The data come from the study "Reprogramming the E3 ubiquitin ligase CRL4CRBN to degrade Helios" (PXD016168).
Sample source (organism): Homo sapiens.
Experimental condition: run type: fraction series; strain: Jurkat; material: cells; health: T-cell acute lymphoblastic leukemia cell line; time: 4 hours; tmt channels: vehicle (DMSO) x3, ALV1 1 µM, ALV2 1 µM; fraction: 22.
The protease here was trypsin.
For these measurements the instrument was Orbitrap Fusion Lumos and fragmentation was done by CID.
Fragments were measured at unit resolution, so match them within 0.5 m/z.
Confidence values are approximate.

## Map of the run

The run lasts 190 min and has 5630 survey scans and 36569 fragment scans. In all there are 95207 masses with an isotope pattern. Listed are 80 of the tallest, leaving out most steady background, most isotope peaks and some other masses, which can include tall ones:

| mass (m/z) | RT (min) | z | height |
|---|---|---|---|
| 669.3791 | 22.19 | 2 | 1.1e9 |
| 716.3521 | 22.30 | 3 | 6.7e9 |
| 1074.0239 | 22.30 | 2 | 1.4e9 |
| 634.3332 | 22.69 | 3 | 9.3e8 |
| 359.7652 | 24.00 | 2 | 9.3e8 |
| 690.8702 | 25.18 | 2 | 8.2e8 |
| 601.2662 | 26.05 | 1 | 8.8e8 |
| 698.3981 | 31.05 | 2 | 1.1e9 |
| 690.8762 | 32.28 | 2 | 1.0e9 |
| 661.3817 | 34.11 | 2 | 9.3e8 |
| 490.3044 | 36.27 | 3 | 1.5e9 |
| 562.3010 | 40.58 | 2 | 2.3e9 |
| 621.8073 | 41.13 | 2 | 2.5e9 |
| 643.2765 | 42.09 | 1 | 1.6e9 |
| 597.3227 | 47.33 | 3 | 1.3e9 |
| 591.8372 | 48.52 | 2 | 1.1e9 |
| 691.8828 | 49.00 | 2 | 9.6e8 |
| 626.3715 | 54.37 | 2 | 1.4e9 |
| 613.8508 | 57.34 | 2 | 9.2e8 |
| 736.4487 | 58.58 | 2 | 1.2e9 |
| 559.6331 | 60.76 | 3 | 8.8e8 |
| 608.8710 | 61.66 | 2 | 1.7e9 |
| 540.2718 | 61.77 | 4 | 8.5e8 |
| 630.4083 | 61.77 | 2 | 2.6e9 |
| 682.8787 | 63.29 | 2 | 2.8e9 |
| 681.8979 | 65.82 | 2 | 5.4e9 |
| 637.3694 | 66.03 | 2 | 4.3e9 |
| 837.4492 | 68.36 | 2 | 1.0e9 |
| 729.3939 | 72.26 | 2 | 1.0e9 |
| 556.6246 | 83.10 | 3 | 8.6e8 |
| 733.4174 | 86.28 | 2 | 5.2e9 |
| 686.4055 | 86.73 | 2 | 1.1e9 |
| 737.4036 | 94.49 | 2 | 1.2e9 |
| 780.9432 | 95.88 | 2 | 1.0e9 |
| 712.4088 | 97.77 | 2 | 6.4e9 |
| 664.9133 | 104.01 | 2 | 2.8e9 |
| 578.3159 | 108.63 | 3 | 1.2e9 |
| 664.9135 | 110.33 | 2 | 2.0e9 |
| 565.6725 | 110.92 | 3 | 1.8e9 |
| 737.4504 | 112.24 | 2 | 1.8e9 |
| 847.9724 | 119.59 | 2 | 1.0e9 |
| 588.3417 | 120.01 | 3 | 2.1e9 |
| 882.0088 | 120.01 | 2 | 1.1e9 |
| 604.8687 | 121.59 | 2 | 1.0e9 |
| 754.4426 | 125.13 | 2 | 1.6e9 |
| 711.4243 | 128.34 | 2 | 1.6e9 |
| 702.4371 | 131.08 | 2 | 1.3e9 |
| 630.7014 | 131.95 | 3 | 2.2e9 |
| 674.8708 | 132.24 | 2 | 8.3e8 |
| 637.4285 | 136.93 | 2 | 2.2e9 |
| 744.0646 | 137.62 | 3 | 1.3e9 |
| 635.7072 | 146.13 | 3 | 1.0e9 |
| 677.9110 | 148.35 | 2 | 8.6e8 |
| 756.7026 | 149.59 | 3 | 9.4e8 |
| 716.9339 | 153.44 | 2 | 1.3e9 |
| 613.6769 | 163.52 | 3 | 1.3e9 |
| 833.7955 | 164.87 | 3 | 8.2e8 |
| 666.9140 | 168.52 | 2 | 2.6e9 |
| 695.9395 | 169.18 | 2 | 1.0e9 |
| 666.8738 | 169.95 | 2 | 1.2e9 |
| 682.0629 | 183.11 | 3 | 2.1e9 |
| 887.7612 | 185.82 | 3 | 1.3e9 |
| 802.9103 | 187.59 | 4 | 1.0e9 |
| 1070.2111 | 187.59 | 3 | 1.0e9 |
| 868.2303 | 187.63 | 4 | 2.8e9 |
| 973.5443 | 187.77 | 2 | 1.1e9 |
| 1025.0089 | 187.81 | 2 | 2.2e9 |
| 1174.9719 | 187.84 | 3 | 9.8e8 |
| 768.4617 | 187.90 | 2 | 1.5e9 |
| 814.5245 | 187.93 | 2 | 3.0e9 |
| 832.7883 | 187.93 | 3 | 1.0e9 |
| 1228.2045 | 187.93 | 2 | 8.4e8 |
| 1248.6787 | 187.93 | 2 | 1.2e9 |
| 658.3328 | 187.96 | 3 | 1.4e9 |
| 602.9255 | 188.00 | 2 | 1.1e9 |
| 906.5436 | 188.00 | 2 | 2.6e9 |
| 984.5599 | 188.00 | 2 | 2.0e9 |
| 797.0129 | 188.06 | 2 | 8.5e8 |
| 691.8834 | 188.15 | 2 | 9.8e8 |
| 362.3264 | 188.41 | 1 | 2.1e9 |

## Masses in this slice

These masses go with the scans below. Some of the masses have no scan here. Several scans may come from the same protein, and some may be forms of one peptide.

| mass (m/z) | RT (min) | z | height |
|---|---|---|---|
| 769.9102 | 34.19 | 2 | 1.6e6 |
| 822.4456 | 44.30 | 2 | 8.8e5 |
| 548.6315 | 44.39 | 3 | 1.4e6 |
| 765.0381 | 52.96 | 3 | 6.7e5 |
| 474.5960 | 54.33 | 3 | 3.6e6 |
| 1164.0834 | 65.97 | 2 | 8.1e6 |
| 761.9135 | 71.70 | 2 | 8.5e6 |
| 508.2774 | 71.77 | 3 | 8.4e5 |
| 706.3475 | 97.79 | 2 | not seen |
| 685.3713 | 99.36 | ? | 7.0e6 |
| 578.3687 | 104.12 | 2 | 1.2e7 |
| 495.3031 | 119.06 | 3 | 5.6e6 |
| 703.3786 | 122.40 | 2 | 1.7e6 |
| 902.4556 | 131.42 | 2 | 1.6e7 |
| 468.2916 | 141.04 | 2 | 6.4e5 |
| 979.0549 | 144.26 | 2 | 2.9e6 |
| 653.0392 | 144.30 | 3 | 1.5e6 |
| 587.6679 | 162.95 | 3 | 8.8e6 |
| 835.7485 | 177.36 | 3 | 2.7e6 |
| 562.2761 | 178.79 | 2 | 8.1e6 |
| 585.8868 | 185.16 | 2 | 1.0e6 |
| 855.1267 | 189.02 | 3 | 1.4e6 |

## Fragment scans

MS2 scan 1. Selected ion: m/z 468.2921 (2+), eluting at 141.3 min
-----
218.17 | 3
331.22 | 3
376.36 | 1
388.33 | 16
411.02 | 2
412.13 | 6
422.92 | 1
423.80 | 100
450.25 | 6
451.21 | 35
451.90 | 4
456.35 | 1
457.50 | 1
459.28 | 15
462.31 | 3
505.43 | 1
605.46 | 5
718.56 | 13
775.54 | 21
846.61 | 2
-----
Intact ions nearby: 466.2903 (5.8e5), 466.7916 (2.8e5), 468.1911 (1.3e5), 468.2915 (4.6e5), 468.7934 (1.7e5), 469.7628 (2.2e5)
Best hit: [+229.1629]-VLYLGAA (99%)
Fragment ions:
* 218.17 = y3
* 331.22 = y4
* 459.28 = precursor-H2O++
* 605.46 = b3
* 718.56 = b4
* 775.54 = b5
* 846.61 = b6

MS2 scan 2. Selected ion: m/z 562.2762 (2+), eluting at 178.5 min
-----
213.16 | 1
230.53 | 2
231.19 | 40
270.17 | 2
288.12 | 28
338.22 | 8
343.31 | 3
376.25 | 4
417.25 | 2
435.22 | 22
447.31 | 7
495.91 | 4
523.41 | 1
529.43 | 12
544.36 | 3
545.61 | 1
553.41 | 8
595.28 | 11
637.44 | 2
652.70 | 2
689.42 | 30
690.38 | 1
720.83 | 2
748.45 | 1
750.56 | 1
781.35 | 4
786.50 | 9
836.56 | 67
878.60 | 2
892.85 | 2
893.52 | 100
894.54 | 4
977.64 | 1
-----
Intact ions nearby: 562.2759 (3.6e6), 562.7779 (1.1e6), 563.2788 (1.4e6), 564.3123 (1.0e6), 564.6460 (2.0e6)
Best hit: [+229.1629]-IWC[+57.0215]FGPD (99%)
Fragment ions:
* 231.19 = y2
* 270.17 = y3-H2O
* 288.12 = y3
* 343.31 = b1
* 417.25 = y4-H2O
* 435.22 = y4
* 529.43 = b2
* 553.41 = precursor-H2O++
* 595.28 = y5
* 689.42 = b3
* 690.38 = b3 isotope
* 781.35 = y6
* 836.56 = b4
* 893.52 = b5
* 894.54 = b5 isotope

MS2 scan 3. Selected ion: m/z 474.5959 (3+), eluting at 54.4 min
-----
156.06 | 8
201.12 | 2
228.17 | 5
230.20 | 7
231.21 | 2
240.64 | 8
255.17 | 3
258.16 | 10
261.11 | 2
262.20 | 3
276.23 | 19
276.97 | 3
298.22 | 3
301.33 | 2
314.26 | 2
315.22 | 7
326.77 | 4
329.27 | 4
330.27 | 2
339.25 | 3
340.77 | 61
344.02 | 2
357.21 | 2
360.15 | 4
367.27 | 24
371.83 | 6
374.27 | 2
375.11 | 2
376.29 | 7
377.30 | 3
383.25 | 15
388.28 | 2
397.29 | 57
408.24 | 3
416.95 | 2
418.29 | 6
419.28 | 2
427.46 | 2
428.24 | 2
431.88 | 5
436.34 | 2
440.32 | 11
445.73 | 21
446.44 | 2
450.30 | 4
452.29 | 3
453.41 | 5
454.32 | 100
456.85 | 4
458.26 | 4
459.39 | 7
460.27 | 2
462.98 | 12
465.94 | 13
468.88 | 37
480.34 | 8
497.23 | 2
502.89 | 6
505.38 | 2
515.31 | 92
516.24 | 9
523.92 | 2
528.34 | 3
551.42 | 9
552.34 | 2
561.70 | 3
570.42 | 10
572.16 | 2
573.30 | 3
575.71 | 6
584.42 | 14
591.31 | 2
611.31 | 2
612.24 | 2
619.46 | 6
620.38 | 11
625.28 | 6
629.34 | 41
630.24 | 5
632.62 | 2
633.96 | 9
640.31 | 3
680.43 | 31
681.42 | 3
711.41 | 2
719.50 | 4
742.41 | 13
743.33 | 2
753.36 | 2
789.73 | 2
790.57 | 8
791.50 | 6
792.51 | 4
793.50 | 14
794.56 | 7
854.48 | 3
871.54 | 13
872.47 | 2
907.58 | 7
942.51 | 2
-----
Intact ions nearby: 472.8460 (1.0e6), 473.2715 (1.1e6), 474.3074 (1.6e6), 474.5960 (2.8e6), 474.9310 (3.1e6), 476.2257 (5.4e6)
Best hit: [+229.1629]-HIAELNPYVH (99%)
Fragment ions:
* 156.06 = y1
* 240.64 = b2++
* 255.17 = y2
* 258.16 = y4++
* 276.23 = b3++
* 315.22 = y5++
* 339.25 = a1
* 340.77 = b4++
* 367.27 = b1
* 371.83 = y6++
* 397.29 = b5++
* 418.29 = y3
* 419.28 = y3 isotope
* 436.34 = y7++
* 454.32 = b6++
* 462.98 = y8-H2O++
* 468.88 = precursor-H2O+++
* 480.34 = b2
* 497.23 = y4-H2O
* 502.89 = b7++
* 515.31 = y4
* 516.24 = y4 isotope
* 528.34 = y9++
* 551.42 = b3
* 552.34 = b3 isotope
* 584.42 = b8++
* 629.34 = y5
* 630.24 = y5 isotope
* 633.96 = b9++
* 680.43 = b4
* 681.42 = b4 isotope
* 742.41 = y6
* 743.33 = y6 isotope
* 793.50 = b5
* 794.56 = b5 isotope
* 871.54 = y7
* 872.47 = y7 isotope
* 907.58 = b6
* 942.51 = y8

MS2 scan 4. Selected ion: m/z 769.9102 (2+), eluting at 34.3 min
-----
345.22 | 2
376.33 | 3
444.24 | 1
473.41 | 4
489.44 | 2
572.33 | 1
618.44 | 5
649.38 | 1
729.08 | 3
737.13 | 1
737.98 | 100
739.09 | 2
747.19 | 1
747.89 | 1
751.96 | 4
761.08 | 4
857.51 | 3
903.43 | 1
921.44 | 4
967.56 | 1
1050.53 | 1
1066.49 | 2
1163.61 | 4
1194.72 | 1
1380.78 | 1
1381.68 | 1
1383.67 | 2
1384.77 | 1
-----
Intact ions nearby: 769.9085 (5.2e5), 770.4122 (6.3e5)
Best hit: [+229.1629]-DVQSM[+15.9949]DELK[+229.1629] (90%)
Fragment ions:
* 345.22 = b1
* 376.33 = y1
* 489.44 = y2
* 572.33 = b3
* 618.44 = y3
* 761.08 = precursor-H2O++
* 903.43 = b6-H2O
* 921.44 = b6
* 1050.53 = b7
* 1163.61 = b8

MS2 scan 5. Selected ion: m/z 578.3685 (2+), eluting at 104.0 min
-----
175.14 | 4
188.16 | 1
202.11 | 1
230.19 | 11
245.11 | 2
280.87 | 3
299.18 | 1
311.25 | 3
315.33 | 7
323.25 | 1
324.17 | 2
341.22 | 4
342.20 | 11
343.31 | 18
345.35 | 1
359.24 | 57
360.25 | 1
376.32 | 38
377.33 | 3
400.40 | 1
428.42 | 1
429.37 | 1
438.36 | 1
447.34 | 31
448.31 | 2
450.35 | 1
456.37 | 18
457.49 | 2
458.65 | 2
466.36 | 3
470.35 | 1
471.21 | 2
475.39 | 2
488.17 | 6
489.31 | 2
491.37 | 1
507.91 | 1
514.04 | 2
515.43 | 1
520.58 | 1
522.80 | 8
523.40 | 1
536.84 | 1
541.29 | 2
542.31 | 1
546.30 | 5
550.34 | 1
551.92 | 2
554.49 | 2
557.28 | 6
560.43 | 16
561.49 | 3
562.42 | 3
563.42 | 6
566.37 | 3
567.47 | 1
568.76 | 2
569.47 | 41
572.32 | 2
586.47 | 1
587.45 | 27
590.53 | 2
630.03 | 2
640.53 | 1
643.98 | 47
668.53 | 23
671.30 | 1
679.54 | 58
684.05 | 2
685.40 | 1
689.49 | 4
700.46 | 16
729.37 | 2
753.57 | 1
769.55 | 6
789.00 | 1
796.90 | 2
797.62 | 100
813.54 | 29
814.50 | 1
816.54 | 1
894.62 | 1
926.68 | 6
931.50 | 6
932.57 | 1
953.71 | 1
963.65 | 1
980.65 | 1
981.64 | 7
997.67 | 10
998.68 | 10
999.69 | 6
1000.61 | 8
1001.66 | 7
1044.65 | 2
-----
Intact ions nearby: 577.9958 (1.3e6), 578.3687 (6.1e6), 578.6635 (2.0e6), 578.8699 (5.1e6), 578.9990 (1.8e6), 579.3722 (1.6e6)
Best hit: [+229.1629]-LLLVEPSR (99%)
Fragment ions:
* 175.14 = y1
* 315.33 = a1
* 341.22 = y3-H2O
* 342.20 = y3-NH3
* 343.31 = b1
* 359.24 = y3
* 360.25 = y3 isotope
* 456.37 = b2
* 457.49 = b2 isotope
* 587.45 = y5
* 668.53 = b4
* 700.46 = y6
* 769.55 = a5
* 797.62 = b5
* 813.54 = y7
* 814.50 = y7 isotope
* 981.64 = b7

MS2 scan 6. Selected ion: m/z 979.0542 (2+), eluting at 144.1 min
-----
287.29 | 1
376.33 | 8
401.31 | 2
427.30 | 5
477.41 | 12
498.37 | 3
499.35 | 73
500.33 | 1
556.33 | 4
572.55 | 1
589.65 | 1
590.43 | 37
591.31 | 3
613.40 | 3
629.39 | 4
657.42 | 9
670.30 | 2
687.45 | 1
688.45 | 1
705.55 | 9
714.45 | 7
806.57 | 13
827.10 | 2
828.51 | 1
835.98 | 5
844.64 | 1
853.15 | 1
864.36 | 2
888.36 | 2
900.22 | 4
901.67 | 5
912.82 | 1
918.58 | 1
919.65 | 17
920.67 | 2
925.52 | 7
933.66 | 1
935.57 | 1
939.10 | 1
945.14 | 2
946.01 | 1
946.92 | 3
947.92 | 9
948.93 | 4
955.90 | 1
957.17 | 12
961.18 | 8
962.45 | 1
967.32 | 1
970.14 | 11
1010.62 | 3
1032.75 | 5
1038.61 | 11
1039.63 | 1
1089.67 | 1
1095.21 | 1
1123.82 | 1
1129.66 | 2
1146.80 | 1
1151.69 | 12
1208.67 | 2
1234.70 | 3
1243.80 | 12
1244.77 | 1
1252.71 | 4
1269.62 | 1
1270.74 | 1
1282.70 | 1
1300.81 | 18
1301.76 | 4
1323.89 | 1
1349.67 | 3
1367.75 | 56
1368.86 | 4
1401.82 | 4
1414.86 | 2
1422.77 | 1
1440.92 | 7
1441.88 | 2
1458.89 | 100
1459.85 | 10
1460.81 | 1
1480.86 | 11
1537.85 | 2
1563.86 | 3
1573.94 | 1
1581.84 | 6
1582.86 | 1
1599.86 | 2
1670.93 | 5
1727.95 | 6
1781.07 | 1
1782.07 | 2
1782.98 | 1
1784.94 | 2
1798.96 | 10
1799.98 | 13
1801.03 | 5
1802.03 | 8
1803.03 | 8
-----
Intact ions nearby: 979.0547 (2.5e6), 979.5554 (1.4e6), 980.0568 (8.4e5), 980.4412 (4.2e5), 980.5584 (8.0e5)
Best hit: [+229.1629]-GPDGTGPNILTDITK[+229.1629] (99%)
Fragment ions:
* 376.33 = y1
* 477.41 = y2
* 499.35 = b3
* 500.33 = b3 isotope
* 556.33 = b4
* 590.43 = y3
* 591.31 = y3 isotope
* 613.40 = y9-H2O++
* 629.39 = a5
* 657.42 = b5
* 705.55 = y4
* 714.45 = b6
* 806.57 = y5
* 835.98 = y14++
* 901.67 = y6-H2O
* 919.65 = y6
* 920.67 = y6 isotope
* 925.52 = b8
* 970.14 = precursor-H2O++
* 1010.62 = a9
* 1032.75 = y7
* 1038.61 = b9
* 1039.63 = b9 isotope
* 1129.66 = y8-NH3
* 1151.69 = b10
* 1234.70 = b11-H2O
* 1243.80 = y9
* 1244.77 = y9 isotope
* 1252.71 = b11
* 1300.81 = y10
* 1301.76 = y10 isotope
* 1349.67 = b12-H2O
* 1367.75 = b12
* 1368.86 = b12 isotope
* 1401.82 = y11
* 1440.92 = y12-H2O
* 1458.89 = y12
* 1459.85 = y12 isotope
* 1480.86 = b13
* 1563.86 = b14-H2O
* 1581.84 = b14
* 1582.86 = b14 isotope
* 1670.93 = y14

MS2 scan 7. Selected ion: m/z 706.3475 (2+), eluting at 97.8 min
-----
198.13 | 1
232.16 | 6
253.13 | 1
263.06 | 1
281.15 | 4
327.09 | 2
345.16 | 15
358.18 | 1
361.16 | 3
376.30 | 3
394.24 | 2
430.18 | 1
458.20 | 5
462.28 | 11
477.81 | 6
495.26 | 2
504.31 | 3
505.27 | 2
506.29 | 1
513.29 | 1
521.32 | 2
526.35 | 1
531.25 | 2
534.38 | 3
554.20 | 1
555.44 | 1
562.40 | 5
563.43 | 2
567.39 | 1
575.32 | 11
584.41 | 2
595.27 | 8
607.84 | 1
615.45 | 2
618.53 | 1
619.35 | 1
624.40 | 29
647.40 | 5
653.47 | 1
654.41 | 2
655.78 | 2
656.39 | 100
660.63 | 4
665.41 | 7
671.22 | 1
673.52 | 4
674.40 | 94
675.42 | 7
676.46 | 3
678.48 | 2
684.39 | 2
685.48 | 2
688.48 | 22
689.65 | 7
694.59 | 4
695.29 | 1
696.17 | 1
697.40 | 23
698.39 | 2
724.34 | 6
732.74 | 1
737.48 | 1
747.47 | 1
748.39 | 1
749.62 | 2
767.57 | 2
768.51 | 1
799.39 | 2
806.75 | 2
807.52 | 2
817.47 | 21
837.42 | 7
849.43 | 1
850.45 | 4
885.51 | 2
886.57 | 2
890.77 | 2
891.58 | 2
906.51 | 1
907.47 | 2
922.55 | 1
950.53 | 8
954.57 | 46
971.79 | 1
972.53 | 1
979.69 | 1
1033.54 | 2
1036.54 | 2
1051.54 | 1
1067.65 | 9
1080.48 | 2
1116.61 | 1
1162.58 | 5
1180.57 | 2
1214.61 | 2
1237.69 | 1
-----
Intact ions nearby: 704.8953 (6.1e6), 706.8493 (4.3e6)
Best hit: no confident match

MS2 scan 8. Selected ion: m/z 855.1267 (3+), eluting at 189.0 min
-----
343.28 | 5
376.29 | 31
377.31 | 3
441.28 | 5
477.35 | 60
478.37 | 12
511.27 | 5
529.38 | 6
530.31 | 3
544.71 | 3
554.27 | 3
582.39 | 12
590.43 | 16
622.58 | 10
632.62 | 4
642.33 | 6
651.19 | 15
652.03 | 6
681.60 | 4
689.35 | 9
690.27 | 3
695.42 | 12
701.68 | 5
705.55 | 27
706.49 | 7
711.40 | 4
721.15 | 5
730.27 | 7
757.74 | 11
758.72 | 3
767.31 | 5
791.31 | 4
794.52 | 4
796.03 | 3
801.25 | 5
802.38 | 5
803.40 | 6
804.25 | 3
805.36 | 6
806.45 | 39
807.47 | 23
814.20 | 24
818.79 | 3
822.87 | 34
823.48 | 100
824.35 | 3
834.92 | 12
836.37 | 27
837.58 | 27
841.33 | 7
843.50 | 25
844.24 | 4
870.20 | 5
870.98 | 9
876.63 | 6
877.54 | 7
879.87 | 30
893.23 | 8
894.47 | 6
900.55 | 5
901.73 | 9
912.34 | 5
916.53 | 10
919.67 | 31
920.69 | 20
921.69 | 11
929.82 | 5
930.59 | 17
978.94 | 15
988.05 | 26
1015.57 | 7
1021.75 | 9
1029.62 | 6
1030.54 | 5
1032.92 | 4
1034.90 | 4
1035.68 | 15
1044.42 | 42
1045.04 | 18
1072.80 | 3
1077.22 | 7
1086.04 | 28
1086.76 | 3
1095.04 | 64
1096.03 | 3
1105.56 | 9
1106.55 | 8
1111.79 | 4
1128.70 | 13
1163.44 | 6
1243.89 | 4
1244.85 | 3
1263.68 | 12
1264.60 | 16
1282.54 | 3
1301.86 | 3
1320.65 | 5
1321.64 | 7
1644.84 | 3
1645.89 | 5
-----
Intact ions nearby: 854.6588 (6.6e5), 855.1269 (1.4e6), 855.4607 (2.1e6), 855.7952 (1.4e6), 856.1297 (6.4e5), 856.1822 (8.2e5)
Against scan 6, the neutral mass is about 606.26 Da heavier. Recurring here: that scan's y1, y2, y3, y4, y5, y6 and y9. Shifted by that mass: that scan's b3 to 1105.56 (b7 here), b5 to 1263.68 (b9 here), b6 to 1320.65 (b10 here), b9 to 1644.84 (b13 here).
Best hit: [+229.1629]-IWC[+57.0215]FGPDGTGPNILTDITK[+229.1629] (99%)
Fragment ions:
* 343.28 = b1
* 376.29 = y1
* 377.31 = y1 isotope
* 477.35 = y2
* 478.37 = y2 isotope
* 529.38 = b2
* 590.43 = y3
* 622.58 = y9++
* 651.19 = y10++
* 689.35 = b3
* 690.27 = b3 isotope
* 701.68 = y11++
* 705.55 = y4
* 706.49 = y4 isotope
* 806.45 = y5
* 807.47 = y5 isotope
* 814.20 = b13-H2O++
* 822.87 = b13++
* 836.37 = b4 or y14++
* 879.87 = b14++
* 893.23 = b5
* 919.67 = y6
* 920.69 = y6 isotope
* 1044.42 = b17++
* 1095.04 = b18++
* 1105.56 = b7
* 1106.55 = b7 isotope
* 1128.70 = y8-H2O
* 1243.89 = y9
* 1244.85 = y9 isotope
* 1263.68 = b9
* 1320.65 = b10
* 1644.84 = b13

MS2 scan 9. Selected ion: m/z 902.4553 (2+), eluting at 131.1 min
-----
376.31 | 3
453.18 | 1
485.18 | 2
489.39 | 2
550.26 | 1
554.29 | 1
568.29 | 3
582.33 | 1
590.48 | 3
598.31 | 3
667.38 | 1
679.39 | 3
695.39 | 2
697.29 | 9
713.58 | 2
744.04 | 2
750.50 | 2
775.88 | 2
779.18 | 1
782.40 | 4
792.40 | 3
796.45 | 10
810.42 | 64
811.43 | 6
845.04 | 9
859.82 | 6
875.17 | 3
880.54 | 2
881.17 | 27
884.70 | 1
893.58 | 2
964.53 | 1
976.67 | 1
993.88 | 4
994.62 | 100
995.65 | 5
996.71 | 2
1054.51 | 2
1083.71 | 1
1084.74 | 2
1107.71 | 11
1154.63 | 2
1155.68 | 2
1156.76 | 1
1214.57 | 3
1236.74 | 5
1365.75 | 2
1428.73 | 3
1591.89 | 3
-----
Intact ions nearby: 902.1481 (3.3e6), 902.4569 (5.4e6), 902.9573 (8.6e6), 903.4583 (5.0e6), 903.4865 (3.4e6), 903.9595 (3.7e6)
Best hit: DPPEEEIPFC[+57.0215]TLK[+229.1629] (99%)
Fragment ions:
* 376.31 = y1
* 489.39 = y2
* 550.26 = b5-H2O
* 568.29 = b5
* 590.48 = y3
* 679.39 = b6-H2O
* 697.29 = b6
* 750.50 = y4
* 782.40 = a7
* 792.40 = b7-H2O
* 796.45 = y11++
* 810.42 = b7
* 811.43 = b7 isotope
* 845.04 = y12++
* 994.62 = y6
* 995.65 = y6 isotope
* 1054.51 = b9
* 1107.71 = y7
* 1214.57 = b10
* 1236.74 = y8
* 1365.75 = y9
* 1428.73 = b12
* 1591.89 = y11

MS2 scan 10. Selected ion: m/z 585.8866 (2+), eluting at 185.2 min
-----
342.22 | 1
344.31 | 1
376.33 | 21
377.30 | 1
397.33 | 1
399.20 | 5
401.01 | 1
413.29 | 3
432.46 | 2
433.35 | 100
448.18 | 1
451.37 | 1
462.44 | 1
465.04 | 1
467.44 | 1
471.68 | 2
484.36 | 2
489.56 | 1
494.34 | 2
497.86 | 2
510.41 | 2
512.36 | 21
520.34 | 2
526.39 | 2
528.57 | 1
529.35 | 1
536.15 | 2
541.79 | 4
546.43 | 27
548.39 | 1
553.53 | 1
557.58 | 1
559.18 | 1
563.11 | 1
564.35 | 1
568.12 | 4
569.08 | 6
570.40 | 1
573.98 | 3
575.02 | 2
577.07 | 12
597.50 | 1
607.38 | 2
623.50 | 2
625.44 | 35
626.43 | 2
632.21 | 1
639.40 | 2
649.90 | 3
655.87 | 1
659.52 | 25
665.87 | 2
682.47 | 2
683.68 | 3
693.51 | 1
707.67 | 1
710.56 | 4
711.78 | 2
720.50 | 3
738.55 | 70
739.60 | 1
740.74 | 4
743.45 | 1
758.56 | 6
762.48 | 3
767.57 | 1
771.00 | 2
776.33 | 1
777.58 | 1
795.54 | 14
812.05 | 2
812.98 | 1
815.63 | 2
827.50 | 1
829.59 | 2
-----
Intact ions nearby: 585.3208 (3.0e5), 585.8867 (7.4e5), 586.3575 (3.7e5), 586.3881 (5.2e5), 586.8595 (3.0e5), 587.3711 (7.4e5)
Best hit: IDLAVLLGK[+229.1629] (99%)
Fragment ions:
* 376.33 = y1
* 377.30 = y1 isotope
* 413.29 = b4
* 433.35 = y2
* 494.34 = b5-H2O
* 512.36 = b5
* 546.43 = y3
* 577.07 = precursor-H2O++
* 607.38 = b6-H2O
* 625.44 = b6
* 626.43 = b6 isotope
* 659.52 = y4
* 710.56 = a7
* 720.50 = b7-H2O
* 738.55 = b7
* 739.60 = b7 isotope
* 758.56 = y5
* 795.54 = b8

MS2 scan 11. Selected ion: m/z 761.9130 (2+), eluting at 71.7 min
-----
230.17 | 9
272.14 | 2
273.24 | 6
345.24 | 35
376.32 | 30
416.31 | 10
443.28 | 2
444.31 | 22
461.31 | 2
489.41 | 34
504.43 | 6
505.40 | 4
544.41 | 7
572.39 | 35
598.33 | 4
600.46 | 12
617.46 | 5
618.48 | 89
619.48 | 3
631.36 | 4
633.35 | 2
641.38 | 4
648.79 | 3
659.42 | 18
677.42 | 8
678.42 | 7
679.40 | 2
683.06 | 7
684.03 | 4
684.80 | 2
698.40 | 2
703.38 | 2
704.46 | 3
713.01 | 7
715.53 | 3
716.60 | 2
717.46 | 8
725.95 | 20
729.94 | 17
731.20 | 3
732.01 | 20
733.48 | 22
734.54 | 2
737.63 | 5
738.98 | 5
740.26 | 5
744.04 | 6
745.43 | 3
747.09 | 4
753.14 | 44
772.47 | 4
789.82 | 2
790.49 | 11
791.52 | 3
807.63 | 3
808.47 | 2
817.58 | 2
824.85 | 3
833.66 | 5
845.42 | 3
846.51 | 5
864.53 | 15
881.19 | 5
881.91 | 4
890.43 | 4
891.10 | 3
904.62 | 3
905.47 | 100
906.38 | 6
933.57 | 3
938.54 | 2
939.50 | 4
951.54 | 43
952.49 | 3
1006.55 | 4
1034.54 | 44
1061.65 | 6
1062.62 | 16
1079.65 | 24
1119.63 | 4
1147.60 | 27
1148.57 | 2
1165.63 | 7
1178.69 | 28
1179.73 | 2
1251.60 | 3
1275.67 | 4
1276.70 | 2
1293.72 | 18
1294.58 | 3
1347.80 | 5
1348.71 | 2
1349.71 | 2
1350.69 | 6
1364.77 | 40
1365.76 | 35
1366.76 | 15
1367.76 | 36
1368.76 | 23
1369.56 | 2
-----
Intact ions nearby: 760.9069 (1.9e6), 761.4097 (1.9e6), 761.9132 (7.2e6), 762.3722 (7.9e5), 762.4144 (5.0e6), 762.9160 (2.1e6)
Compared with scan 4, this peptide measures about 15.99 Da lighter. Shared peaks include that scan's b1, b3, y1, y2 and y3. Moved by the same mass: scan 4's b6 to 905.47, b7 to 1034.54, b8 to 1147.60.
Best hit: [+229.1629]-DVQSMDELK[+229.1629] (99%)
Fragment ions:
* 345.24 = b1
* 376.32 = y1
* 416.31 = a2
* 444.31 = b2
* 489.41 = y2
* 544.41 = a3
* 572.39 = b3
* 600.46 = y3-H2O
* 618.48 = y3
* 619.48 = y3 isotope
* 631.36 = a4
* 641.38 = b4-H2O
* 659.42 = b4
* 715.53 = y4-H2O
* 733.48 = y4
* 734.54 = y4 isotope
* 753.14 = precursor-H2O++
* 772.47 = b5-H2O
* 790.49 = b5
* 791.52 = b5 isotope
* 846.51 = y5-H2O
* 864.53 = y5
* 905.47 = b6
* 906.38 = b6 isotope
* 933.57 = y6-H2O
* 951.54 = y6
* 952.49 = y6 isotope
* 1006.55 = a7
* 1034.54 = b7
* 1061.65 = y7-H2O
* 1062.62 = y7-NH3
* 1079.65 = y7
* 1119.63 = a8
* 1147.60 = b8
* 1148.57 = b8 isotope
* 1178.69 = y8
* 1179.73 = y8 isotope

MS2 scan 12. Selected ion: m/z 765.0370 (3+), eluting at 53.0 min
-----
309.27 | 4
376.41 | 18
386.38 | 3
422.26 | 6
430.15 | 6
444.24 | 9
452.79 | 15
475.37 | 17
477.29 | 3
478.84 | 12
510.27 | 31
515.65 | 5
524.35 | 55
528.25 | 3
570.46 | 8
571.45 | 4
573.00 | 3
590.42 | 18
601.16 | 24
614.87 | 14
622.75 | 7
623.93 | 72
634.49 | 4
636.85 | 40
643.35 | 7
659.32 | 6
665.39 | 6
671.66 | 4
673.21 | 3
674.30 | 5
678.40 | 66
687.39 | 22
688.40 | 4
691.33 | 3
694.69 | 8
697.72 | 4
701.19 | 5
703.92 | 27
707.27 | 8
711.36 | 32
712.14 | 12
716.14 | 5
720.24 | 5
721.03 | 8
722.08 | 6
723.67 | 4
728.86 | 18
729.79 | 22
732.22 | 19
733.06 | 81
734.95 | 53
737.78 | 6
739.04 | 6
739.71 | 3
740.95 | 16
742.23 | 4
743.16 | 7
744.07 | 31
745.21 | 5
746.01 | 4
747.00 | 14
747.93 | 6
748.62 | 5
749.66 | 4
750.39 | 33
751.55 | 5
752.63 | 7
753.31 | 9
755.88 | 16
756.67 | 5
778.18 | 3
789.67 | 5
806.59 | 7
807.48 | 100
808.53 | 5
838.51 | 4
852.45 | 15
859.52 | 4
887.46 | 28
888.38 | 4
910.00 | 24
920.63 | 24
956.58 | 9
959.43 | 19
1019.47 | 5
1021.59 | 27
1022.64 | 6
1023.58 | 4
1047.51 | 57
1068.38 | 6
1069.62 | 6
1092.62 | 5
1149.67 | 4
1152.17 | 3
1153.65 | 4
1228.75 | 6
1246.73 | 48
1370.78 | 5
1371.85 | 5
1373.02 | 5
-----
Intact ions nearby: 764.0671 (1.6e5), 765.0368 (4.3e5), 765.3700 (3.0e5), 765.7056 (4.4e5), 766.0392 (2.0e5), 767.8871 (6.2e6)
Best hit: [+229.1629]-C[+57.0215]SLC[+57.0215]HC[+57.0215]PGATIGC[+57.0215]DVK[+229.1629] (99%)
Fragment ions:
* 376.41 = y1
* 444.24 = b5++
* 475.37 = y2
* 477.29 = b2
* 524.35 = b6++
* 590.42 = y3 or b3
* 601.16 = b8++
* 614.87 = y10-H2O++
* 623.93 = y10++
* 636.85 = b9++
* 678.40 = b10-H2O++
* 687.39 = b10++
* 703.92 = y11++
* 734.95 = b11-H2O++
* 744.07 = b11++
* 750.39 = b4 or y4
* 807.48 = y5
* 808.53 = y5 isotope
* 852.45 = y13++ or b13++
* 887.46 = b5
* 888.38 = b5 isotope
* 910.00 = b14++
* 920.63 = y6
* 959.43 = b15++
* 1021.59 = y7
* 1022.64 = y7 isotope
* 1047.51 = b6
* 1092.62 = y8
* 1149.67 = y9
* 1228.75 = y10-H2O
* 1246.73 = y10

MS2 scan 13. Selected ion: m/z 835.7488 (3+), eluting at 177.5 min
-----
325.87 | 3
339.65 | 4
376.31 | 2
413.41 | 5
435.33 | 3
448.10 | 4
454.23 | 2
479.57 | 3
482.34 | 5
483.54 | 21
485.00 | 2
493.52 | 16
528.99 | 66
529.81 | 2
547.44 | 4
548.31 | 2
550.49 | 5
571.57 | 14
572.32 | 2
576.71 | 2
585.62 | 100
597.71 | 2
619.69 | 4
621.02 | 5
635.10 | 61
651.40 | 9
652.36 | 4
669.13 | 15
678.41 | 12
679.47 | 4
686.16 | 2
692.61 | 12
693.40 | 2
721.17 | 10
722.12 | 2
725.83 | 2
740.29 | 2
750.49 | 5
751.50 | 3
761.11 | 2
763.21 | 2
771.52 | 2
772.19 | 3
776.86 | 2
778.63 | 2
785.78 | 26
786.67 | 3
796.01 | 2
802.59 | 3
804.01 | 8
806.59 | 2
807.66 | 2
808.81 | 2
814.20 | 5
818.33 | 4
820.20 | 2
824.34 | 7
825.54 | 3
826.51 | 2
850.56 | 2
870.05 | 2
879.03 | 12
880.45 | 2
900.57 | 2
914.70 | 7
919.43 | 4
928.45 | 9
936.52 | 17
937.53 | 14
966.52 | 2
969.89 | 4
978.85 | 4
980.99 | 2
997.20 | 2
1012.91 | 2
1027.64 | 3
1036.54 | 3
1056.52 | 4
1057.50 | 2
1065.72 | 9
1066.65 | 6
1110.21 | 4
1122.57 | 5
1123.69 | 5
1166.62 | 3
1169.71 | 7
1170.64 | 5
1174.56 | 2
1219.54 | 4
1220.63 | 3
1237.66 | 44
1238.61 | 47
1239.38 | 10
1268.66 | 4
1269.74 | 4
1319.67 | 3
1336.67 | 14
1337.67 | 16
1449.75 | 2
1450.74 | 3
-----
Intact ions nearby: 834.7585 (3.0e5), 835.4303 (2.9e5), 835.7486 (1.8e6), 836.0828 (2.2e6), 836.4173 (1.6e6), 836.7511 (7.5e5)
Best hit: [+229.1629]-DHPVFC[+57.0215]ALVN[+0.9840]GEGEVTDFLR (98%)
Fragment ions:
* 435.33 = y3
* 482.34 = b2
* 493.52 = b6++
* 528.99 = b7++
* 550.49 = y4
* 585.62 = b8++
* 635.10 = b9++
* 651.40 = y5
* 652.36 = y5 isotope
* 669.13 = y12++
* 678.41 = b4
* 679.47 = b4 isotope
* 692.61 = b10++
* 721.17 = b11++ or y19+++
* 750.49 = y6
* 751.50 = y6 isotope
* 785.78 = b12++
* 914.70 = y16++
* 936.52 = y8
* 1056.52 = b7
* 1057.50 = b7 isotope
* 1065.72 = y9
* 1066.65 = y9 isotope
* 1122.57 = y10
* 1169.71 = b8
* 1170.64 = b8 isotope
* 1237.66 = y11
* 1268.66 = b9
* 1319.67 = y12-NH3
* 1336.67 = y12
* 1449.75 = y13

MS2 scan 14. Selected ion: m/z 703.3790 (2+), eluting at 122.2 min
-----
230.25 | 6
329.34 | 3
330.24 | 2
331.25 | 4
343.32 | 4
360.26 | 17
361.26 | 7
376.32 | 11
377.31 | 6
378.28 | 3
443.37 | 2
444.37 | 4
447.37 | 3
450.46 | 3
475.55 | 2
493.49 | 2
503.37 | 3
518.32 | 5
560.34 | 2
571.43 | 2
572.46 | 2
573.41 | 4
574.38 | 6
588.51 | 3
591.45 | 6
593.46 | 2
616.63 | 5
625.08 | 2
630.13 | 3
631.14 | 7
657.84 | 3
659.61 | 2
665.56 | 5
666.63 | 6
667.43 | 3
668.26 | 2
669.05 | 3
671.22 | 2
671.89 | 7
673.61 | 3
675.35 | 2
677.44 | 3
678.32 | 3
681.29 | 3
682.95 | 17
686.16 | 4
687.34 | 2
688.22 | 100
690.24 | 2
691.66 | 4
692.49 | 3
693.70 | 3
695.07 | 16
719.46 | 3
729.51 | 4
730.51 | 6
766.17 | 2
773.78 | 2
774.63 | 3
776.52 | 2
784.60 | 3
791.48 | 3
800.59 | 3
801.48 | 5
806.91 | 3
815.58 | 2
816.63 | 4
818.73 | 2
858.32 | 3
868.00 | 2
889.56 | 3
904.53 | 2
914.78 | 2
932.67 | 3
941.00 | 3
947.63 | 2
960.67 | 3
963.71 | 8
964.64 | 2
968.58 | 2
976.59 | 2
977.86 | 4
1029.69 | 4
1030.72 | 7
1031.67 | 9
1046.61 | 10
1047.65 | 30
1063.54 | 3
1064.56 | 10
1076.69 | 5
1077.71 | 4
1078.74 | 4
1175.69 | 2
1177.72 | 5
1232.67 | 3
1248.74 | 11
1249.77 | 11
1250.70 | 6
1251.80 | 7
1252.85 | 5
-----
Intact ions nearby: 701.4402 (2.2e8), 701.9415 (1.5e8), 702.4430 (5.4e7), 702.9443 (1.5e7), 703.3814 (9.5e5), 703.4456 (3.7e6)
Best hit: [+229.1629]-IC[+57.0215]ILAMDGAGR (90%)
Fragment ions:
* 343.32 = b1
* 360.26 = y4
* 503.37 = b2
* 677.44 = y7
* 729.51 = b4
* 800.59 = b5
* 1046.61 = b7
* 1063.54 = y10

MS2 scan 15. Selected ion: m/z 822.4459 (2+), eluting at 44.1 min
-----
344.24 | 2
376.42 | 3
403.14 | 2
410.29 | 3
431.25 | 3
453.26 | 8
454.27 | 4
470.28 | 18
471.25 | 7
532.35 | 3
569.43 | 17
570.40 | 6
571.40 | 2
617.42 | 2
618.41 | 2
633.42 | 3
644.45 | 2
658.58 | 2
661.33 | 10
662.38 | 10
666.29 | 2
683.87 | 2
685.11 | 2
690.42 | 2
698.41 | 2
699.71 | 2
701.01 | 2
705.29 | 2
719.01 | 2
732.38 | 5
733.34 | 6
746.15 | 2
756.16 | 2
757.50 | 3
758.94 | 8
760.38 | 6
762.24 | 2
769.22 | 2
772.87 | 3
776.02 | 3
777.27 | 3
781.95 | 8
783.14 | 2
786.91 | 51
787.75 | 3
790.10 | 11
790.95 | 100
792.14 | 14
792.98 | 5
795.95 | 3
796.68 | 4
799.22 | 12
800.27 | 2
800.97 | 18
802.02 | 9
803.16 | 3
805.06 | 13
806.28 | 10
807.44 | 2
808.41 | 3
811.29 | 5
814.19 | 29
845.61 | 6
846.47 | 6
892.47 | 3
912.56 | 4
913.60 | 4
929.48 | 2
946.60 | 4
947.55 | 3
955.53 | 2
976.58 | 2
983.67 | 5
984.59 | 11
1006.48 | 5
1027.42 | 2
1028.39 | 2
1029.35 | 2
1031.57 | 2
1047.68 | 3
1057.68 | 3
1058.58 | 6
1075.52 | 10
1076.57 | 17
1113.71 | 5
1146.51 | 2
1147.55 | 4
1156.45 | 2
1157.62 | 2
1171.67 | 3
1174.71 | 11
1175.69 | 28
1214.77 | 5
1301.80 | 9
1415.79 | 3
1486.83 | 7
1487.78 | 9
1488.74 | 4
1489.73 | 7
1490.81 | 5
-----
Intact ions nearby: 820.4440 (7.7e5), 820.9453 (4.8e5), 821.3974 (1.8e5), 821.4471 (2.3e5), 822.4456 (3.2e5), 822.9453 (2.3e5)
Best hit: [+229.1629]-NSTEALTEVPPTR (99%)
Fragment ions:
* 344.24 = b1
* 431.25 = b2
* 453.26 = y4-NH3
* 470.28 = y4
* 471.25 = y4 isotope
* 532.35 = b3
* 569.43 = y5
* 570.40 = y5 isotope
* 633.42 = a4
* 644.45 = b4-NH3
* 661.33 = b4
* 698.41 = y6
* 732.38 = b5
* 799.22 = y7
* 800.27 = y7 isotope
* 845.61 = b6
* 912.56 = y8
* 946.60 = b7
* 983.67 = y9
* 1057.68 = b8-H2O
* 1058.58 = b8-NH3
* 1075.52 = b8
* 1157.62 = b9-NH3
* 1174.71 = b9

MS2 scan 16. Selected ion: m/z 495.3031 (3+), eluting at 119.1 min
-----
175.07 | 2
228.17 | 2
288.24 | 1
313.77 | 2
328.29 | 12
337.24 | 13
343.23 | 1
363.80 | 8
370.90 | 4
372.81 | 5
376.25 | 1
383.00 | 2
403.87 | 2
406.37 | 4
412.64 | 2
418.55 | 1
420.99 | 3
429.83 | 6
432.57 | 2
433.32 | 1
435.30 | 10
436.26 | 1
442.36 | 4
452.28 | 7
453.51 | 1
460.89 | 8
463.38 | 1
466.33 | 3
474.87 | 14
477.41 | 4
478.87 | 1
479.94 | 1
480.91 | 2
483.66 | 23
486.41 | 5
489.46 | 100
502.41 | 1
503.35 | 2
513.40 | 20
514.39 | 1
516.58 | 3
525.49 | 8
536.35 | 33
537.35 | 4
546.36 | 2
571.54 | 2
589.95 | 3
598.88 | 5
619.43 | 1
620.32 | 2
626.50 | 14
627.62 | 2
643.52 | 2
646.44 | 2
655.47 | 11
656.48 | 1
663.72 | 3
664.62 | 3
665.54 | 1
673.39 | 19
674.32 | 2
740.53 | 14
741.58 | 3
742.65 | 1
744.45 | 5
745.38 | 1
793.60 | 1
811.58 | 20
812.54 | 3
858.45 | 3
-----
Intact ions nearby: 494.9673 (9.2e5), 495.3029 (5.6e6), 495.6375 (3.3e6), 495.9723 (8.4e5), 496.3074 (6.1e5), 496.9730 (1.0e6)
Best hit: [+229.1629]-IVALNAHTFLR (99%)
Fragment ions:
* 328.29 = y5-H2O++
* 337.24 = y5++
* 363.80 = y6-H2O++
* 370.90 = b5++
* 372.81 = y6++
* 406.37 = b6++
* 429.83 = y7++
* 435.30 = y3
* 436.26 = y3 isotope
* 442.36 = b2
* 474.87 = b7++
* 486.41 = y8++
* 489.46 = precursor-H2O+++
* 513.40 = b3
* 514.39 = b3 isotope
* 525.49 = b8++
* 536.35 = y4
* 537.35 = y4 isotope
* 571.54 = y10++
* 598.88 = b9++
* 626.50 = b4
* 627.62 = b4 isotope
* 646.44 = b10-H2O++
* 655.47 = b10++
* 673.39 = y5
* 674.32 = y5 isotope
* 740.53 = b5
* 741.58 = b5 isotope
* 744.45 = y6
* 745.38 = y6 isotope
* 811.58 = b6
* 812.54 = b6 isotope
* 858.45 = y7

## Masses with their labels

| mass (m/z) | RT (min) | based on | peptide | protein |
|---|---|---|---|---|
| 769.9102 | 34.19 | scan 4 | [+229.1629]-DVQSM[+15.9949]DELK[+229.1629] | SUPT6H |
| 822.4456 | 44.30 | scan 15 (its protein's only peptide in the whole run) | [+229.1629]-NSTEALTEVPPTR | RLIM (rests on one peptide) |
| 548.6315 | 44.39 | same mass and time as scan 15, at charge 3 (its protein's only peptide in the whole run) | [+229.1629]-NSTEALTEVPPTR | RLIM (rests on one peptide) |
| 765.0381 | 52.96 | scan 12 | [+229.1629]-C[+57.0215]SLC[+57.0215]HC[+57.0215]PGATIGC[+57.0215]DVK[+229.1629] | PHF6 |
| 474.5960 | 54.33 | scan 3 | [+229.1629]-HIAELNPYVH | UBA6 |
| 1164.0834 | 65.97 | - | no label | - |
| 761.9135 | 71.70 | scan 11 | [+229.1629]-DVQSMDELK[+229.1629] | SUPT6H |
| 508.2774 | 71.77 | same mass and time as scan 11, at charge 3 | [+229.1629]-DVQSMDELK[+229.1629] | SUPT6H |
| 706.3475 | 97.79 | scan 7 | no label | - |
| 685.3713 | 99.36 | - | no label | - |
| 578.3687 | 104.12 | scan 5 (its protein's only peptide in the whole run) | [+229.1629]-LLLVEPSR | ORC1 (rests on one peptide) |
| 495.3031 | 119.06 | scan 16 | [+229.1629]-IVALNAHTFLR | FBL (or a close relative) |
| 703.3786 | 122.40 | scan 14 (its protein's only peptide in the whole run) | [+229.1629]-IC[+57.0215]ILAMDGAGR | IBTK (rests on one peptide) |
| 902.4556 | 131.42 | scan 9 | DPPEEEIPFC[+57.0215]TLK[+229.1629] | UBA6 |
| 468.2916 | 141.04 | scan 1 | [+229.1629]-VLYLGAA | FBL (or a close relative) |
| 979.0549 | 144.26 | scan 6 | [+229.1629]-GPDGTGPNILTDITK[+229.1629] | EEF2 |
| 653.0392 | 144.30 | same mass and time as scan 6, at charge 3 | [+229.1629]-GPDGTGPNILTDITK[+229.1629] | EEF2 |
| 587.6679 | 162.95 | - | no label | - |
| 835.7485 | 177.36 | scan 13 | [+229.1629]-DHPVFC[+57.0215]ALVN[+0.9840]GEGEVTDFLR | SUPT6H |
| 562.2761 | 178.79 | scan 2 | [+229.1629]-IWC[+57.0215]FGPD | EEF2 |
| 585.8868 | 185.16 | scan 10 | IDLAVLLGK[+229.1629] | UBAP2L |
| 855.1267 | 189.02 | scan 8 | [+229.1629]-IWC[+57.0215]FGPDGTGPNILTDITK[+229.1629] | EEF2 |

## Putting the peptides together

- Scans 1 and 16: 2 peptides of rRNA 2'-O-methyltransferase fibrillarin (FBL, P22087). These scans cover residues 163-169 and 245-255 of its 321 residues. Each could also come from a close relative.
- Scans 2, 6 and 8: 3 peptides of Elongation factor 2 (EEF2, P13639). These scans cover residues 649-667 of its 858 residues.
- Scans 3 and 9: 2 peptides of Ubiquitin-like modifier-activating enzyme 6 (UBA6, A0AVT1). These scans cover residues 125-134 and 616-628 of its 1052 residues.
- Scans 4, 11 and 13: 2 peptides of Transcription elongation factor SPT6 (SUPT6H, Q7KZ85). These scans cover residues 453-461 and 791-810 of its 1726 residues.